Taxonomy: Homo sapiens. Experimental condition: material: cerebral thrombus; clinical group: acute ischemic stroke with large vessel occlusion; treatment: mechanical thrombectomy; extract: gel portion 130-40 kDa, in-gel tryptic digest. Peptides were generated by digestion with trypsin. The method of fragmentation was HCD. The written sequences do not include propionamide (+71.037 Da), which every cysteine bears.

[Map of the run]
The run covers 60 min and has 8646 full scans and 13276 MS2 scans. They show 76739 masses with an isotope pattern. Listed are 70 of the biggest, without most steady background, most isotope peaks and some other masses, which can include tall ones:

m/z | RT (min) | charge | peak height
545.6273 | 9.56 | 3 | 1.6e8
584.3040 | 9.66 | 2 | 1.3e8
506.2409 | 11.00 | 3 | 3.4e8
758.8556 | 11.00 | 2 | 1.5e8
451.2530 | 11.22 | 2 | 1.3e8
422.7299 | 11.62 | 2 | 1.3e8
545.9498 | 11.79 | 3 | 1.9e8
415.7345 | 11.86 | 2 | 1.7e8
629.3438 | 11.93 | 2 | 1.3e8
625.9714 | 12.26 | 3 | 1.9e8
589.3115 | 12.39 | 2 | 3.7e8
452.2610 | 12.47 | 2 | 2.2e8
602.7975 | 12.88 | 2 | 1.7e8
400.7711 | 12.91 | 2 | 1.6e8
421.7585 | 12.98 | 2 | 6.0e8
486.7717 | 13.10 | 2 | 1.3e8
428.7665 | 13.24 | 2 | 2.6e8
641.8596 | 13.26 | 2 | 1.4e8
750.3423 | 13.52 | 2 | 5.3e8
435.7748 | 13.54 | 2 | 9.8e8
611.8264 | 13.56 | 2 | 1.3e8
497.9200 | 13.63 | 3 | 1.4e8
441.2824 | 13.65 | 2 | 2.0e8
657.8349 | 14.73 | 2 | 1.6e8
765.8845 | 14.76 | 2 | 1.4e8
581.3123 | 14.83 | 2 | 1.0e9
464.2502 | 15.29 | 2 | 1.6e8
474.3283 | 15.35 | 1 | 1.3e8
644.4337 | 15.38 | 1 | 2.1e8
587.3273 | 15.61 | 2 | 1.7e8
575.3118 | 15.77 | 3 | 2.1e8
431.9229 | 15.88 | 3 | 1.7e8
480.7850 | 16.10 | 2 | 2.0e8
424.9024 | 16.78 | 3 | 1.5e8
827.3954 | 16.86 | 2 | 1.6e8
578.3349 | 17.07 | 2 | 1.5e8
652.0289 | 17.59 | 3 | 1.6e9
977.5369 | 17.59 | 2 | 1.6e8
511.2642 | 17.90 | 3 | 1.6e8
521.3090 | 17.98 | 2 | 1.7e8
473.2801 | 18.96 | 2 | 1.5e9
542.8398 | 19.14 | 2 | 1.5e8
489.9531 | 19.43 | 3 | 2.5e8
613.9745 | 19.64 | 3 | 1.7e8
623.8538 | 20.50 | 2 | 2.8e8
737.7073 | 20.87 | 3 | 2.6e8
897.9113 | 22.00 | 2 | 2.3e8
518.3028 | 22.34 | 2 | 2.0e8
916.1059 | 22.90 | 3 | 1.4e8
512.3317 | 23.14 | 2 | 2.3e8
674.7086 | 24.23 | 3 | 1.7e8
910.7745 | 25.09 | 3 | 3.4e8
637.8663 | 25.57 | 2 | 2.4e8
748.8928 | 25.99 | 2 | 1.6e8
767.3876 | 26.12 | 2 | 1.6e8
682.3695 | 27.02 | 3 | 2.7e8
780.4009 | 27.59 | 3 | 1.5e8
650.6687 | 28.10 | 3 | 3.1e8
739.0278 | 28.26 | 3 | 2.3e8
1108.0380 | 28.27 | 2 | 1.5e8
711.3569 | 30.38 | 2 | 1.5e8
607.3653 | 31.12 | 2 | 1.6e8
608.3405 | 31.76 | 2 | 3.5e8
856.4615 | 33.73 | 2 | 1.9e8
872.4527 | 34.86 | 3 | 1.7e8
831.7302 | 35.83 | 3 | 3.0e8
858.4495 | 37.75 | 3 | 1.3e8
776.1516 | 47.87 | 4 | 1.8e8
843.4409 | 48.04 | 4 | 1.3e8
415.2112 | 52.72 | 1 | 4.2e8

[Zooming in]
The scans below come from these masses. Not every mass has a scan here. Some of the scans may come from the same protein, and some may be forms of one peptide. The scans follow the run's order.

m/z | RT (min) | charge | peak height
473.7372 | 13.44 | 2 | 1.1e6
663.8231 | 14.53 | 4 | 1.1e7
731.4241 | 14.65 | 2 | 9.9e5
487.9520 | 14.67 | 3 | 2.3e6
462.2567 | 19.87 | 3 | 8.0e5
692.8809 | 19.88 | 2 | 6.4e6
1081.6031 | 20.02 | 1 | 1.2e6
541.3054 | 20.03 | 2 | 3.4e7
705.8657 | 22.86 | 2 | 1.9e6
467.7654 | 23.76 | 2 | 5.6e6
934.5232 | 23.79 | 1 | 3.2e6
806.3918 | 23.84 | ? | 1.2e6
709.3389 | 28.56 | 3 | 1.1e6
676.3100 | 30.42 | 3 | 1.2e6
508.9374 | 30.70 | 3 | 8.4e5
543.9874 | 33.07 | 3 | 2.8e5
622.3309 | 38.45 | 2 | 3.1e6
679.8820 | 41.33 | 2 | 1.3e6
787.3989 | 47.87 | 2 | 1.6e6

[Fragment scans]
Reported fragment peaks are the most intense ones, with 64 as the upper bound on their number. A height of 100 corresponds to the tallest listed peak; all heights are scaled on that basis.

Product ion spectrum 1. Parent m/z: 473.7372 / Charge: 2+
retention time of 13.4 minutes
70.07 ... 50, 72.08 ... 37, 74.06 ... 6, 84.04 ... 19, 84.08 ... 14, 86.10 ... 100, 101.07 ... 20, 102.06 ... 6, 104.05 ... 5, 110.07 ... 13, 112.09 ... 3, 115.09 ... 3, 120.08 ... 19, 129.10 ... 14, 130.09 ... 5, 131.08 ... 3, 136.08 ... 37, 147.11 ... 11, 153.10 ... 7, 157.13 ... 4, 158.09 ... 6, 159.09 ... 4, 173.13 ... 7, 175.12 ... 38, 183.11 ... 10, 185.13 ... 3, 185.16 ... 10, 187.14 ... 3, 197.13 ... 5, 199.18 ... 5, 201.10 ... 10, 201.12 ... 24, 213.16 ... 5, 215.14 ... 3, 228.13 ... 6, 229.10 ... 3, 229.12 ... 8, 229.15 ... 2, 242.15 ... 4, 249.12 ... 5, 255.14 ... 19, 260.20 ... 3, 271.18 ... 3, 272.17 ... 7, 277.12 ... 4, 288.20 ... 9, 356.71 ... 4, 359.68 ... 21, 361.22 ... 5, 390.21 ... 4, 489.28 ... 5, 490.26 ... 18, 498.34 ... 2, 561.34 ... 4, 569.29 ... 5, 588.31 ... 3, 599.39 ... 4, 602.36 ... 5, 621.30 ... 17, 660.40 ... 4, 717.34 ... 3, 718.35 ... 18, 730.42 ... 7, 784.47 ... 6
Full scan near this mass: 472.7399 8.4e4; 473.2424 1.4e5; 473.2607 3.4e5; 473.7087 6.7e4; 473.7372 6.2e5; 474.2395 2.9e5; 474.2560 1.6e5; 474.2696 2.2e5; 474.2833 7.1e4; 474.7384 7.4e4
What each peak is: 70.07 (P immonium) | 72.08 (V immonium) | 84.04 (E-H2O immonium) | 86.10 (L/I immonium) | 102.06 (E immonium) | 104.05 (M immonium) | 112.09 (R-NH3 immonium) | 158.09 (y1-NH3) | 175.12 (y1) | 201.10 (int. PM-CO) | 201.12 (a2) | 229.10 (int. PM) | 229.12 (b2) | 359.68 (y6(2+)) | 361.22 (y3) | 490.26 (y4) | 621.30 (y5) | 718.35 (y6)
Ranking:
- LDPMESVR (prob. 98%)

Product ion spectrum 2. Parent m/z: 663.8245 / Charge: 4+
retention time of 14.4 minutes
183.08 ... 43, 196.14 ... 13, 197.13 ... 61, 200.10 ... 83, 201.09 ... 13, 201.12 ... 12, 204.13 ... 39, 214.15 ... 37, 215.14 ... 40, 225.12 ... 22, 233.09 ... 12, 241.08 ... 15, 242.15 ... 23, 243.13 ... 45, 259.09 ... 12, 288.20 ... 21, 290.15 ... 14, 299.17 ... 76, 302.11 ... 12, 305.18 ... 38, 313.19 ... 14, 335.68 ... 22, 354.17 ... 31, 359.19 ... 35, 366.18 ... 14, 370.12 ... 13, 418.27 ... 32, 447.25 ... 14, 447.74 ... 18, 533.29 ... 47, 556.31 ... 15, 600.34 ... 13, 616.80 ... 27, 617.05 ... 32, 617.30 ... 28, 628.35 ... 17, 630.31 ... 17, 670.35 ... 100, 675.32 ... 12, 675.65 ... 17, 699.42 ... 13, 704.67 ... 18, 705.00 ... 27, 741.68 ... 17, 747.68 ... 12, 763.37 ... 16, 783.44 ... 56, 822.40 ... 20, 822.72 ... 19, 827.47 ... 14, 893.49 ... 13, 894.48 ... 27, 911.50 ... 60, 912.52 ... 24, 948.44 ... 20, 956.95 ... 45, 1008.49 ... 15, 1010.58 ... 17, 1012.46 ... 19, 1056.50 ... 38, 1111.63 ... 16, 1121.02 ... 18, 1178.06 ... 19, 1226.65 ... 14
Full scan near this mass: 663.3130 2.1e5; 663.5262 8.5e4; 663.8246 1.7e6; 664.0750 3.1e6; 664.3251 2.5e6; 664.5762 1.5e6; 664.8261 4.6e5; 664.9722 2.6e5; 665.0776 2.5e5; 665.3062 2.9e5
What each peak is: no assignments
Ranking: unidentified

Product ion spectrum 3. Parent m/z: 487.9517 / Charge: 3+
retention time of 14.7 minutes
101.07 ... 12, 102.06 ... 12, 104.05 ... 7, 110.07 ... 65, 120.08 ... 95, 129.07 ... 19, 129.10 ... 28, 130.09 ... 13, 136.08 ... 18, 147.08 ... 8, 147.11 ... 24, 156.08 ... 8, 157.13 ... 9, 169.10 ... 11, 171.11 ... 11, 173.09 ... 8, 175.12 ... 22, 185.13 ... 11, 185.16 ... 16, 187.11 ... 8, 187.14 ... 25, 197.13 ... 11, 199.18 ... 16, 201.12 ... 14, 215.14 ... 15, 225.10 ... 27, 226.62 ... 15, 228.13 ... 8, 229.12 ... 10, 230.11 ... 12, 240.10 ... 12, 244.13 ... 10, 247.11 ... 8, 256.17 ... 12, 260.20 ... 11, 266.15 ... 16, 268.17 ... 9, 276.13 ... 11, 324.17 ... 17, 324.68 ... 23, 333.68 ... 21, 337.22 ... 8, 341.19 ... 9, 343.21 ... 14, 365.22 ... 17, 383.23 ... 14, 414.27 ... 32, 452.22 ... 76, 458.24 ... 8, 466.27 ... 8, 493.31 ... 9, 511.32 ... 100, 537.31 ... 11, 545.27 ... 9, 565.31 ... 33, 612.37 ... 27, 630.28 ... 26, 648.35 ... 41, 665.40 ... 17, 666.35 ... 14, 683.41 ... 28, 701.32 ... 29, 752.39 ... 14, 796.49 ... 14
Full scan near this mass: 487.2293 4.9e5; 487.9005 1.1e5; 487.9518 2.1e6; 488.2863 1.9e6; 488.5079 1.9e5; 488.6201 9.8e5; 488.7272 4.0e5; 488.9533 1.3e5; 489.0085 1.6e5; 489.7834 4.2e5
What each peak is: 101.07 (Q immonium) | 110.07 (H immonium) | 129.10 (y1-H2O) | 130.09 (y1-NH3) | 147.11 (y1) | 157.13 (int. IA-CO) | 169.10 (int. PA) | 171.11 (int. AV) | 173.09 (int. AT) | 185.13 (int. IA) | 187.11 (int. SV) | 187.14 (int. IT-CO) | 197.13 (int. IT-H2O) | 215.14 (int. IT) | 225.10 (b2) | 226.62 (b4(2+)) | 228.13 (int. VQ) | 256.17 (y5(2+)) | 266.15 (int. PPA) | 268.17 (int. PAV) | 324.17 (b3) | 324.68 (b6-H2O(2+)) | 333.68 (b6(2+)) | 365.22 (int. PPAV) | 383.23 (int. IATP) | 414.27 (y4) | 452.22 (b4) | 511.32 (y5) | 537.31 (a5) | 565.31 (b5) | 612.37 (y6) | 648.35 (b6-H2O) | 665.40 (y7-H2O) | 683.41 (y7) | 796.49 (y8)
Ranking:
- HSVQITIATPPAVK (prob. 99%)

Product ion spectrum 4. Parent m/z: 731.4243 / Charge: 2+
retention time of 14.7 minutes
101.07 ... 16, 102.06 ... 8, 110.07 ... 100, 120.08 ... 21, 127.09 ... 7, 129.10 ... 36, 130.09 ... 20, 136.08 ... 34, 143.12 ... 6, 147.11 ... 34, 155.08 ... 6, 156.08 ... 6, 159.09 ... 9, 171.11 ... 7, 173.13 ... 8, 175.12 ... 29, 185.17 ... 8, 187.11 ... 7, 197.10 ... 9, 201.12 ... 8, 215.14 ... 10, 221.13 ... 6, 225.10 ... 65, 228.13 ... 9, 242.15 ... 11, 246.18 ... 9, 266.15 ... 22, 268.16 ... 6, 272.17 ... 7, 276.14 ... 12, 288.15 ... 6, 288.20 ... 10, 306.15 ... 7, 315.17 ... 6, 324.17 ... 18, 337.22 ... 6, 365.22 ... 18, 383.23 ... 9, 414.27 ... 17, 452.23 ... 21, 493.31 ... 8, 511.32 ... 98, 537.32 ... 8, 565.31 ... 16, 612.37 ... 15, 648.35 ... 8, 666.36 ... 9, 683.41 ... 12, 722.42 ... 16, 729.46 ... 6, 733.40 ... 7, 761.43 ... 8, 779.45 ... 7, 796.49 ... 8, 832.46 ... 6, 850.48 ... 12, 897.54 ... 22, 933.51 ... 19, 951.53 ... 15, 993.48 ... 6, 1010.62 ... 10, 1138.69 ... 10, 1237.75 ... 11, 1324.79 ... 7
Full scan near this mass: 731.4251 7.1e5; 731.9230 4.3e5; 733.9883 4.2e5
Same neutral mass as scan 3, at another charge and at about the same time. The peaks in common include scan 3's b4, b5, y1, y4, y5, y6, y7 and y8.
What each peak is: 101.07 (Q immonium) | 110.07 (H immonium) | 129.10 (y1-H2O) | 130.09 (y1-NH3) | 143.12 (int. AV-CO) | 147.11 (y1) | 171.11 (int. AV) | 187.11 (int. SV) | 197.10 (a2) | 215.14 (int. IT) | 225.10 (b2) | 228.13 (int. VQ) | 242.15 (int. QI) | 246.18 (y2) | 266.15 (int. PPA) | 268.16 (int. PAV) | 306.15 (b3-H2O) | 315.17 (int. SVQ) | 324.17 (b3) | 365.22 (int. PPAV) | 383.23 (int. IATP) | 414.27 (y4) | 452.23 (b4) | 511.32 (y5) | 537.32 (a5) | 565.31 (b5) | 612.37 (y6) | 648.35 (b6-H2O) | 666.36 (b6) | 683.41 (y7) | 722.42 (prec-H2O(2+)) | 761.43 (b7-H2O) | 779.45 (b7) | 796.49 (y8) | 850.48 (b8) | 897.54 (y9) | 933.51 (b9-H2O) | 951.53 (b9) | 1010.62 (y10) | 1138.69 (y11) | 1237.75 (y12) | 1324.79 (y13)
Ranking:
- HSVQITIATPPAVK (prob. 99%)

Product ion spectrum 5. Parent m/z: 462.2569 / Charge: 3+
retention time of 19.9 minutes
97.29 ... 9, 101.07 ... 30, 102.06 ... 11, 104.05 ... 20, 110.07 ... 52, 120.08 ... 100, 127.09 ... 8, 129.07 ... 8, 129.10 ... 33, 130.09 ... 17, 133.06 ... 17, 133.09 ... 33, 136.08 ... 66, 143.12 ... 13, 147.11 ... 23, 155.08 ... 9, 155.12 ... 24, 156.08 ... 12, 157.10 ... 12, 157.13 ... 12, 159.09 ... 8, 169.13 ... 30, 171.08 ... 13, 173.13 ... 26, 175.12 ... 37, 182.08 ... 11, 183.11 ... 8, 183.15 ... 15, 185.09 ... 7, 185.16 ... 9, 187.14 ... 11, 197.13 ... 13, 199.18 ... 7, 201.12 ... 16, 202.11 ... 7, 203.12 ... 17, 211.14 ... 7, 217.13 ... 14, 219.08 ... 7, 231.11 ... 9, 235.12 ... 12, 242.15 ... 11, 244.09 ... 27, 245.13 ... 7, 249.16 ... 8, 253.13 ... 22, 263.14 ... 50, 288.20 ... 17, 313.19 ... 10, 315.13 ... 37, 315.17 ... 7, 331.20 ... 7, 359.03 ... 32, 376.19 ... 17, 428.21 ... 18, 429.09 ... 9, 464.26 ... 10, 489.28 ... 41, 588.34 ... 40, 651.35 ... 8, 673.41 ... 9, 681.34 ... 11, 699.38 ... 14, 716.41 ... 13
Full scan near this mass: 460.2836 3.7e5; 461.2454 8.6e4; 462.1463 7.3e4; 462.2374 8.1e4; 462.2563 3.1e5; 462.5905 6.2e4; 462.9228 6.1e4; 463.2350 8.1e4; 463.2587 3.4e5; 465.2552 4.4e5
What each peak is: 101.07 (Q immonium) | 175.12 (y1) | 244.09 (b2) | 245.13 (y2-NH3) | 313.19 (int. QAL) | 315.13 (b3) | 376.19 (y3) | 428.21 (b4) | 489.28 (y4) | 588.34 (y5) | 651.35 (b6-H2O) | 699.38 (y6-NH3) | 716.41 (y6)
Ranking:
- DQALQLQVLNSR (prob. 99%)

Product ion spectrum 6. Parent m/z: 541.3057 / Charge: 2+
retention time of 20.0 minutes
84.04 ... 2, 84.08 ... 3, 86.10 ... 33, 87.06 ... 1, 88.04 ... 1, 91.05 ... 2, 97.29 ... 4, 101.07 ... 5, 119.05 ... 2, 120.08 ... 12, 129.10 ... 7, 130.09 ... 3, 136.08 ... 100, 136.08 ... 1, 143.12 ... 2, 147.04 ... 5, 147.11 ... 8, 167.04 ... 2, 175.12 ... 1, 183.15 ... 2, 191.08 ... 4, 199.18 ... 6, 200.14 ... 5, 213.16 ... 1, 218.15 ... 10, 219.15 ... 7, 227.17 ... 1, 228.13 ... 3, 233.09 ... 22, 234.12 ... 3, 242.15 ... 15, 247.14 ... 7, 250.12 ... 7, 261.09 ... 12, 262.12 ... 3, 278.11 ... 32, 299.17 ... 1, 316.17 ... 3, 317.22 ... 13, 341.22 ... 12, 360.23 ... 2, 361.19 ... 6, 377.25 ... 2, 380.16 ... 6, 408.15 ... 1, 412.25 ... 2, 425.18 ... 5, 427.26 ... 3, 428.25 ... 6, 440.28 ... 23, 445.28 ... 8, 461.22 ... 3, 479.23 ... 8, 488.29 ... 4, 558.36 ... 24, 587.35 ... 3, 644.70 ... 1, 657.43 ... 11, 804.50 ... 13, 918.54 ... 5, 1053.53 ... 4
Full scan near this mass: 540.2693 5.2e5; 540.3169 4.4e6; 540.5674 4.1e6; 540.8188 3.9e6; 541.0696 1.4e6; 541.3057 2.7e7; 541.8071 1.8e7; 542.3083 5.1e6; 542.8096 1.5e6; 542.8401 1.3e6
What each peak is: 84.04 (Q-NH3 immonium) | 84.08 (K-NH3 immonium) | 86.10 (L/I immonium) | 87.06 (N immonium) | 101.07 (Q immonium) | 120.08 (F immonium) | 129.10 (y1-H2O) | 130.09 (y1-NH3) | 136.08 (Y immonium) | 147.11 (y1) | 200.14 (y2-H2O) | 213.16 (int. VL) | 218.15 (y2) | 219.15 (int. FV-CO) | 228.13 (int. QV) | 234.12 (int. NF-CO) | 242.15 (int. LQ) | 247.14 (int. FV) | 250.12 (a2) | 261.09 (b2-NH3) | 262.12 (int. NF) | 278.11 (b2) | 299.17 (int. QVA) | 317.22 (y3) | 341.22 (int. VLQ) | 360.23 (int. FVL) | 361.19 (int. NFV) | 408.15 (b3-NH3) | 412.25 (int. LQVA) | 425.18 (b3) | 427.26 (y4-H2O) | 428.25 (y4-NH3) | 445.28 (y4) | 488.29 (int. FVLQ) | 558.36 (y5) | 657.43 (y6) | 804.50 (y7) | 918.54 (y8)
Ranking:
- YNFVLQVAK (prob. 99%)

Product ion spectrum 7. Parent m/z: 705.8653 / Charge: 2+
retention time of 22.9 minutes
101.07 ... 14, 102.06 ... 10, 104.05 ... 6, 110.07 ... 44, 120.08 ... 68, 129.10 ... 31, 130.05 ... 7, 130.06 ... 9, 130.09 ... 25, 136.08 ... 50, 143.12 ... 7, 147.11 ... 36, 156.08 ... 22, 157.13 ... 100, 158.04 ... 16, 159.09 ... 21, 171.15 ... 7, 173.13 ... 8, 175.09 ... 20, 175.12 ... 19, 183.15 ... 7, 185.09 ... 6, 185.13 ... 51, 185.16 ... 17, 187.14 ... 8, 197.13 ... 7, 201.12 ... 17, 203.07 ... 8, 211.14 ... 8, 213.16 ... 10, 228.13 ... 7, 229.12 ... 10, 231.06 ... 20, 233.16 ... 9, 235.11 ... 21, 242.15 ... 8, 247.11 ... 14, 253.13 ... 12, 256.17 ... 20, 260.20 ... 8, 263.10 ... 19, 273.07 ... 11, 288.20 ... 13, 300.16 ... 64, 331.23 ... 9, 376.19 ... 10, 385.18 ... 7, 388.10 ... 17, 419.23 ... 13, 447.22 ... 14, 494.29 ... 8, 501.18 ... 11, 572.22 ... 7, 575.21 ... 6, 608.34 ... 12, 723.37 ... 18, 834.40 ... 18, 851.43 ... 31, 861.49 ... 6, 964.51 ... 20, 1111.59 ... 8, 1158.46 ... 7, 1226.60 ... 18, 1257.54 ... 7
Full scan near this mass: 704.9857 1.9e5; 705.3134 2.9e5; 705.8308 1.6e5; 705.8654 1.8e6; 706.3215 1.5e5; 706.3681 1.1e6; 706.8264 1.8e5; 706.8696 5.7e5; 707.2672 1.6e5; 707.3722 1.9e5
What each peak is: 101.07 (Q immonium) | 120.08 (F immonium) | 129.10 (y1-H2O) | 130.09 (y1-NH3) | 136.08 (Y immonium) | 147.11 (y1) | 157.13 (a2) | 185.13 (b2) | 201.12 (int. ID-CO) | 229.12 (int. ID) | 235.11 (int. YA) | 242.15 (int. IQ) | 260.20 (y2) | 263.10 (int. DF) | 300.16 (b3) | 331.23 (y3) | 376.19 (int. IDF) | 419.23 (a4) | 447.22 (b4) | 494.29 (y4) | 608.34 (y5) | 723.37 (y6) | 834.40 (y7-NH3) | 851.43 (y7) | 964.51 (y8) | 1226.60 (y10)
Ranking:
- AIDFIQDNYALK (prob. 99%)

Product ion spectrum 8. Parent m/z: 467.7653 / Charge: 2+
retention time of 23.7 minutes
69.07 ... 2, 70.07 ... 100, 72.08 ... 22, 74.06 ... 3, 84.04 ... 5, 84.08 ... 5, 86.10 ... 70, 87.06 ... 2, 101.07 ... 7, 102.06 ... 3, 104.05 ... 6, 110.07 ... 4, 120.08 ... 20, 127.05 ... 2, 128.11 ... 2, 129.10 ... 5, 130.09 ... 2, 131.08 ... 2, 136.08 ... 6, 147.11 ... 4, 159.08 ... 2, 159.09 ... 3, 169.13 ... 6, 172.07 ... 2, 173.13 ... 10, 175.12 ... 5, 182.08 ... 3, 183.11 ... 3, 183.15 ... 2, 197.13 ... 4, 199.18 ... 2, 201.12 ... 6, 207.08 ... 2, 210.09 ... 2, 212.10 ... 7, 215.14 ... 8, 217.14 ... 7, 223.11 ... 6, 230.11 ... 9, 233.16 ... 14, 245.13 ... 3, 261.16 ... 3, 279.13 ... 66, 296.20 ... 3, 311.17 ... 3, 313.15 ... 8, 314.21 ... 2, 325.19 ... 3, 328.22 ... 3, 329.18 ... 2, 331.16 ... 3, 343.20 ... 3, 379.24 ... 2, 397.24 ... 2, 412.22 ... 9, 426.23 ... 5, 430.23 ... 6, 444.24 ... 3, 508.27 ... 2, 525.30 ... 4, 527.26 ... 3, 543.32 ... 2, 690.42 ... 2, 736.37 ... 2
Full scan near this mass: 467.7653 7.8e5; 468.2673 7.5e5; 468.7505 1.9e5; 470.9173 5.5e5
What each peak is: 70.07 (P immonium) | 72.08 (V immonium) | 74.06 (T immonium) | 84.04 (Q-NH3 immonium) | 86.10 (L/I immonium) | 101.07 (Q immonium) | 136.08 (Y immonium) | 173.13 (a2) | 182.08 (y1) | 183.11 (b2-H2O) | 197.13 (int. TL-H2O) | 201.12 (b2) | 212.10 (int. TQ-H2O) | 215.14 (int. TL) | 230.11 (int. TQ) | 279.13 (y2) | 311.17 (b3-H2O) | 313.15 (int. TQT-H2O) | 325.19 (int. QTL-H2O) | 328.22 (int. TLI) | 329.18 (b3) | 331.16 (int. TQT) | 343.20 (int. QTL) | 412.22 (b4-H2O) | 430.23 (b4) | 444.24 (int. TQTL) | 525.30 (b5-H2O) | 543.32 (b5)
Ranking:
- VTQTLIPY (prob. 99%)

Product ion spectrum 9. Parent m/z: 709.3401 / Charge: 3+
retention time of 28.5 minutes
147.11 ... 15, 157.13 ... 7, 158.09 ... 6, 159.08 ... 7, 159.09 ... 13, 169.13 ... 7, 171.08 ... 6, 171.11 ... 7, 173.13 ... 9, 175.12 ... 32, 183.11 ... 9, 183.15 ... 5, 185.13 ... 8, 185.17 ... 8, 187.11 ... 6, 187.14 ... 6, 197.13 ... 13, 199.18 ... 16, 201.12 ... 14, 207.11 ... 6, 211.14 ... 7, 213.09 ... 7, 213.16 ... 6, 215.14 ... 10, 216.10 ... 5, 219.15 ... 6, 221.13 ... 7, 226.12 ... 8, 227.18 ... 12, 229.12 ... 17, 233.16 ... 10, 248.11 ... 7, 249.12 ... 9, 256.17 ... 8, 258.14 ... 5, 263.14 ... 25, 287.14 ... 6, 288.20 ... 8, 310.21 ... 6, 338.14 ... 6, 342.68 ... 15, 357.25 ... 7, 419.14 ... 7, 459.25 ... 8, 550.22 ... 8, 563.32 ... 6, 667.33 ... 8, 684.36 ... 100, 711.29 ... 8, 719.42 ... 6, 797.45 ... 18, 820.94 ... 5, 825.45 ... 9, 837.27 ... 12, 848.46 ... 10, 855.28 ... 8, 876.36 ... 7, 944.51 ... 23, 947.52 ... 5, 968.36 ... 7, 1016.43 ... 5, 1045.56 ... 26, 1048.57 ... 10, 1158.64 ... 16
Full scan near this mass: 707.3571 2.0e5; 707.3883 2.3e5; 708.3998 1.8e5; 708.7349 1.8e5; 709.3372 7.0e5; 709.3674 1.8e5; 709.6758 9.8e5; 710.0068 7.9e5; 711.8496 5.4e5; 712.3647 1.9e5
What each peak is: 158.09 (y1-NH3) | 175.12 (y1) | 183.15 (int. IP-CO) | 187.14 (int. TI-CO) | 197.13 (int. TI-H2O) | 199.18 (int. IL-CO) | 211.14 (int. IP) | 215.14 (int. TI) | 221.13 (int. TF-CO) | 226.12 (int. PQ) | 227.18 (int. IL) | 248.11 (a2) | 249.12 (int. TF) | 342.68 (y5(2+)) | 459.25 (y3) | 667.33 (y5-NH3) | 684.36 (y5) | 797.45 (y6) | 837.27 (b7-H2O) | 944.51 (y7) | 1045.56 (y8) | 1158.64 (y9)
Ranking:
- CTSDM[Oxidation]ETILTFIPQFHR (prob. 99%)

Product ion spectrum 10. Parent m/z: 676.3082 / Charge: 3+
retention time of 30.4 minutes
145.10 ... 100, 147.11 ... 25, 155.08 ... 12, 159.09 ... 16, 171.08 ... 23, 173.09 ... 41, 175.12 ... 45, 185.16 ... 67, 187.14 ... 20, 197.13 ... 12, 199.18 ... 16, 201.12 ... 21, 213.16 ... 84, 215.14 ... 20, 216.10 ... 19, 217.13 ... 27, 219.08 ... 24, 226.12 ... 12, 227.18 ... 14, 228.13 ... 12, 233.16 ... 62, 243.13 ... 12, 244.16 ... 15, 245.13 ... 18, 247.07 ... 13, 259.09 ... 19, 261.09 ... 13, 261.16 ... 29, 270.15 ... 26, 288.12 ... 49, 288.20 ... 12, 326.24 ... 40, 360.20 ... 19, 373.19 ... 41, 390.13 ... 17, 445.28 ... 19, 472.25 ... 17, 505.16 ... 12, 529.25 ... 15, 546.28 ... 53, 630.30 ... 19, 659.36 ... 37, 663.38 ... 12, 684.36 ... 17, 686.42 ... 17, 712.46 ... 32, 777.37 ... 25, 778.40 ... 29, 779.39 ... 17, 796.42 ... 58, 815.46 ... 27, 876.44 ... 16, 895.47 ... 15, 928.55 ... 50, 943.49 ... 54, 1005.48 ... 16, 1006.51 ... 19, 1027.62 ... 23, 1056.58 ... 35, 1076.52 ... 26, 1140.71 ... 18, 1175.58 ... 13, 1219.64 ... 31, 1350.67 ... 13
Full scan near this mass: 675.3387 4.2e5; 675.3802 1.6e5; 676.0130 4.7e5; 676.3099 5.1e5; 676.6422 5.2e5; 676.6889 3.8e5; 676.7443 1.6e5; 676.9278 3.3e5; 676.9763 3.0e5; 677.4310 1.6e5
What each peak is: 145.10 (a2) | 155.08 (b2-H2O) | 159.09 (W immonium) | 173.09 (b2) | 175.12 (y1) | 288.12 (b3) | 360.20 (y3) | 390.13 (int. MEE) | 472.25 (y7(2+)) | 505.16 (int. DMEE) | 529.25 (y4-NH3) | 546.28 (y4) | 659.36 (y5) | 779.39 (y6-NH3) | 796.42 (y6) | 943.49 (y7) | 1056.58 (y8) | 1219.64 (y9) | 1350.67 (y10)
Ranking:
- TADMEEMYLFHIWGQR (prob. 99%)
Looks chimeric with: FLSQPFQVAEVFTGHMGK/3 at m/z 675.01, with 147.11 (y1) | 261.16 (b2) | 630.30 (y6) | 777.37 (y7) | 876.44 (y8) | 1005.48 (y9) | 1076.52 (y10) | 1175.58 (y11)

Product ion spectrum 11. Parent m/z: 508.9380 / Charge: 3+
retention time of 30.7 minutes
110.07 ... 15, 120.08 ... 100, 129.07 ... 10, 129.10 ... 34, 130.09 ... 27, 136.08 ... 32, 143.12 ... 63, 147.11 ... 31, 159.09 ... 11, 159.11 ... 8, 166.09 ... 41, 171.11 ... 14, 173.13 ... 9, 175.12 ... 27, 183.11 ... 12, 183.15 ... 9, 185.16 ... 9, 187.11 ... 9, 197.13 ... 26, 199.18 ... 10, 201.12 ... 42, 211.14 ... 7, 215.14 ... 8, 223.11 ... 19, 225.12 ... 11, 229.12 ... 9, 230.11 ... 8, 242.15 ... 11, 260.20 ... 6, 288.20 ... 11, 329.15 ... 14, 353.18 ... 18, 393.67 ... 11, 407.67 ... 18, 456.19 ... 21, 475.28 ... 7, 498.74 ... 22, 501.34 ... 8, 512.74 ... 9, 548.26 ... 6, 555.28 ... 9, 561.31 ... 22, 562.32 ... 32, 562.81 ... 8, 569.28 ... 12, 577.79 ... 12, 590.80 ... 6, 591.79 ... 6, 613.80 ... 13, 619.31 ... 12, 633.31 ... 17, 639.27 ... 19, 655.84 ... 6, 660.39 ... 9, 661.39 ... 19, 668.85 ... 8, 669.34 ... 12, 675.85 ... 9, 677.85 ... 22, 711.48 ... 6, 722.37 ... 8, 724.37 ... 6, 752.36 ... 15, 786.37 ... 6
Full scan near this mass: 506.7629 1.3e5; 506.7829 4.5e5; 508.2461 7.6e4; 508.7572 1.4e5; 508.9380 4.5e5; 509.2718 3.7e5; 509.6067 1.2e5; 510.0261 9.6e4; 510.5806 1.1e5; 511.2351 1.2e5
What each peak is: 120.08 (F immonium) | 129.10 (y1-H2O) | 130.09 (y1-NH3) | 143.12 (a2) | 147.11 (y1) | 171.11 (b2) | 260.20 (y2) | 501.34 (y4) | 562.81 (y9(2+)) | 668.85 (y11-H2O(2+)) | 669.34 (y11-H2O(2+) isotope) | 677.85 (y11(2+)) | 711.48 (y6)
Ranking:
- GLTEFVEPIIQIK, carrying a calcium ion in place of two protons (+37.947 Da) at an undetermined site (prob. 90%)

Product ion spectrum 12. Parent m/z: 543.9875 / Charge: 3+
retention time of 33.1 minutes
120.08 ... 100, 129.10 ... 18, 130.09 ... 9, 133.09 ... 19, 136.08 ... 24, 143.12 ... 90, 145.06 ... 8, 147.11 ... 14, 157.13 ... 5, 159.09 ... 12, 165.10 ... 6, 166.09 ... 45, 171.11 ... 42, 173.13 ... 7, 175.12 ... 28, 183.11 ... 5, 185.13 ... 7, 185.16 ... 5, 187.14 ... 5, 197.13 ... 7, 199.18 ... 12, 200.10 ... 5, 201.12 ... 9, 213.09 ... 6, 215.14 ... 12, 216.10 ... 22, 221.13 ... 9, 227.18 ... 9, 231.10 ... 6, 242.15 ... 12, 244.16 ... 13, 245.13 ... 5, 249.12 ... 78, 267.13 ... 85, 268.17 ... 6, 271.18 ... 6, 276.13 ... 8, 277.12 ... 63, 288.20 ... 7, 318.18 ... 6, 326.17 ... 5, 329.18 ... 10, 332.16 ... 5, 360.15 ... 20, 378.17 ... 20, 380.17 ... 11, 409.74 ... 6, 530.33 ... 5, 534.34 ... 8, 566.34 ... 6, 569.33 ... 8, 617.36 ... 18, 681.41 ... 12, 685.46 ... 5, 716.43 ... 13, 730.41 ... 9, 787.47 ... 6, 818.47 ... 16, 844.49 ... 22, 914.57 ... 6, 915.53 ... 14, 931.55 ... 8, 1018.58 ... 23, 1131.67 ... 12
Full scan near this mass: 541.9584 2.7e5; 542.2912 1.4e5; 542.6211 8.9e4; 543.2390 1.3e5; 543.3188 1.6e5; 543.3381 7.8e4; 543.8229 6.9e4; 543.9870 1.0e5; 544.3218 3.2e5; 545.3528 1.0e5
What each peak is: 120.08 (F immonium) | 143.12 (a2) | 171.11 (b2) | 175.12 (y1) | 216.10 (int. SGA) | 242.15 (int. GAL) | 329.18 (int. SGAL) | 409.74 (y6(2+)) | 534.34 (y4) | 566.34 (y9(2+)) | 681.41 (y5) | 818.47 (y6) | 931.55 (y7) | 1018.58 (y8) | 1131.67 (y9)
Ranking:
- AVSGALLSLHFLFVR (prob. 99%)

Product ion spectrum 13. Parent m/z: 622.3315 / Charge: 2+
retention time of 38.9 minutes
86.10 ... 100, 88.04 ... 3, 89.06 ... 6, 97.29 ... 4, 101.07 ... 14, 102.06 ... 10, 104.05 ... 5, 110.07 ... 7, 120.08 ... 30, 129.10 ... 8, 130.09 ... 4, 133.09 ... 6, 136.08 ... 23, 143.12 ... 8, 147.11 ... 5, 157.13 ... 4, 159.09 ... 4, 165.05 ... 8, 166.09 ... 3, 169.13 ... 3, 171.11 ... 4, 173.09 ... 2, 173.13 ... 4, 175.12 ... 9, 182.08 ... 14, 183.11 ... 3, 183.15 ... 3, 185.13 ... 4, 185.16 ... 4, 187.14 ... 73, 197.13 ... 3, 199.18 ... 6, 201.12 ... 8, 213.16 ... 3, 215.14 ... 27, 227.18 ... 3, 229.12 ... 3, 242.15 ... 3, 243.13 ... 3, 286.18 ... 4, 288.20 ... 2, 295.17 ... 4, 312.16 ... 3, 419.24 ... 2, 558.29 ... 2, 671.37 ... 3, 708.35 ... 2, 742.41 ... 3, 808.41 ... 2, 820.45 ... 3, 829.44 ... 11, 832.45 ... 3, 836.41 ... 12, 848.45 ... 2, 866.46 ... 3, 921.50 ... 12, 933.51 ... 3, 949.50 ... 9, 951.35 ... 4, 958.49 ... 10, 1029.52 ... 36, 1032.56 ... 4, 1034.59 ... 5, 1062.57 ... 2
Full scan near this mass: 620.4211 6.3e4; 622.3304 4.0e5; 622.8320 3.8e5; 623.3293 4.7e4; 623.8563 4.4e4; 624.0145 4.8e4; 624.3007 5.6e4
What each peak is: 86.10 (L/I immonium) | 101.07 (Q immonium) | 102.06 (E immonium) | 129.10 (y1-H2O) | 130.09 (y1-NH3) | 147.11 (y1) | 157.13 (int. LA-CO) | 185.13 (int. LA) | 187.14 (a2) | 197.13 (b2-H2O) | 215.14 (b2) | 286.18 (b3) | 829.44 (y7) | 958.49 (y8) | 1029.52 (y9)
Ranking:
- TLAEQNTKNPK (prob. 75%)
- another sequence or form (prob. 25%)

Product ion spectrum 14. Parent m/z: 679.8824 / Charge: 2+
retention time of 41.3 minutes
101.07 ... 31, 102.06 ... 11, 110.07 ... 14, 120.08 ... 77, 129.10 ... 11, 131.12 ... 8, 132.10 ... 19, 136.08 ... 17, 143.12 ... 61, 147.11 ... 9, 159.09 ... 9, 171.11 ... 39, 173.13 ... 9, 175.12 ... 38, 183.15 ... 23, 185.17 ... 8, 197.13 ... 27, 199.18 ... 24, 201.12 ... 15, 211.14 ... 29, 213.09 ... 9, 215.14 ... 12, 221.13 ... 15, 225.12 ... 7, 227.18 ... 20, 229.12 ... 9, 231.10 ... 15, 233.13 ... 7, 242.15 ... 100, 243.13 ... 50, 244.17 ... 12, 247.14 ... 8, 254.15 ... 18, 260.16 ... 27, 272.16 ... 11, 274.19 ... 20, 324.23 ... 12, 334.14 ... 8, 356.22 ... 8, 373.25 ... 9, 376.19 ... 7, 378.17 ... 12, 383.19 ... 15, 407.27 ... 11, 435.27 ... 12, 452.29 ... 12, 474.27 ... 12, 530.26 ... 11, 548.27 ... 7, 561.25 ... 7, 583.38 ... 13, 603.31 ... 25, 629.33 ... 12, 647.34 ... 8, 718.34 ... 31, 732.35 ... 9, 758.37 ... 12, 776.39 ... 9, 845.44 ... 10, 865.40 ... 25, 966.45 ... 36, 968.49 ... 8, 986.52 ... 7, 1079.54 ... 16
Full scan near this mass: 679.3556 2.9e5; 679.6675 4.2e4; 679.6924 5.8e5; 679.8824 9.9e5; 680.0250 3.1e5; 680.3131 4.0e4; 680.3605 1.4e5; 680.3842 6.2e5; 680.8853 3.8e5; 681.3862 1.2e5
What each peak is: 101.07 (Q immonium) | 102.06 (E immonium) | 120.08 (F immonium) | 132.10 (y1) | 143.12 (a2) | 171.11 (b2) | 242.15 (y2-H2O) | 243.13 (y2-NH3) | 244.17 (a3) | 254.15 (b3-H2O) | 260.16 (y2) | 272.16 (b3) | 324.23 (int. PII) | 356.22 (y3-NH3) | 373.25 (y3) | 376.19 (int. EFV) | 378.17 (int. TEF) | 383.19 (b4-H2O) | 452.29 (int. PIIQ) | 530.26 (b5-H2O) | 548.27 (b5) | 583.38 (y5) | 629.33 (b6-H2O) | 647.34 (b6) | 758.37 (b7-H2O) | 776.39 (b7) | 986.52 (b9)
Ranking:
- GLTEFVEPIIQI (prob. 99%)

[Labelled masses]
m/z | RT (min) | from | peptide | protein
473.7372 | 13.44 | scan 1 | LDPMESVR | SUSD1
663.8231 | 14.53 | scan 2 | unlabelled | -
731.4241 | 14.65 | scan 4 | HSVQITIATPPAVK | SUSD1
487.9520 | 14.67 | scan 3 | HSVQITIATPPAVK | SUSD1
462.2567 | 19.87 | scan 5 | DQALQLQVLNSR | MMRN1
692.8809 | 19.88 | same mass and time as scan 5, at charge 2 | DQALQLQVLNSR | MMRN1
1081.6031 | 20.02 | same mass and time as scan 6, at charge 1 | YNFVLQVAK | MMRN1
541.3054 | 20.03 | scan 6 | YNFVLQVAK | MMRN1
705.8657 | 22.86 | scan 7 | AIDFIQDNYALK | MMRN1
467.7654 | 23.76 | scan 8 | VTQTLIPY | MMRN1
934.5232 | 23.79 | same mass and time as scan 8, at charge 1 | VTQTLIPY | MMRN1
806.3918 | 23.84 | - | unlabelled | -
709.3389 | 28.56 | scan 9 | CTSDM[Oxidation]ETILTFIPQFHR | MMRN1
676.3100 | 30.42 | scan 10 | TADMEEMYLFHIWGQR | SUSD1
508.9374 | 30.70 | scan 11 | GLTEFVEPIIQIK plus a calcium ion in place of two protons (+37.947 Da), site not determined | MMRN1
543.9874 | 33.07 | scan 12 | AVSGALLSLHFLFVR | NCKAP1L
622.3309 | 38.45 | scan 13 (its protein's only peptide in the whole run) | TLAEQNTKNPK (uncertain) | ZNF638, if the peptide is right (rests on one peptide)
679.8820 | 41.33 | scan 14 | GLTEFVEPIIQI | MMRN1
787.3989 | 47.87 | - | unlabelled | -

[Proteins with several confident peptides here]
- Scans 1, 3, 4 and 10: 3 peptides of Sushi domain-containing protein 1 (SUSD1, Q6UWL2). These scans cover residues 336-343, 480-493 and 514-529 of its 747 residues.
- Scans 5, 6, 7, 8, 9, 11 and 14: 7 peptides of Multimerin-1 (MMRN1, Q13201). These scans cover residues 738-749, 765-781, 796-804, 869-876, 891-902 and 962-974 of its 1228 residues.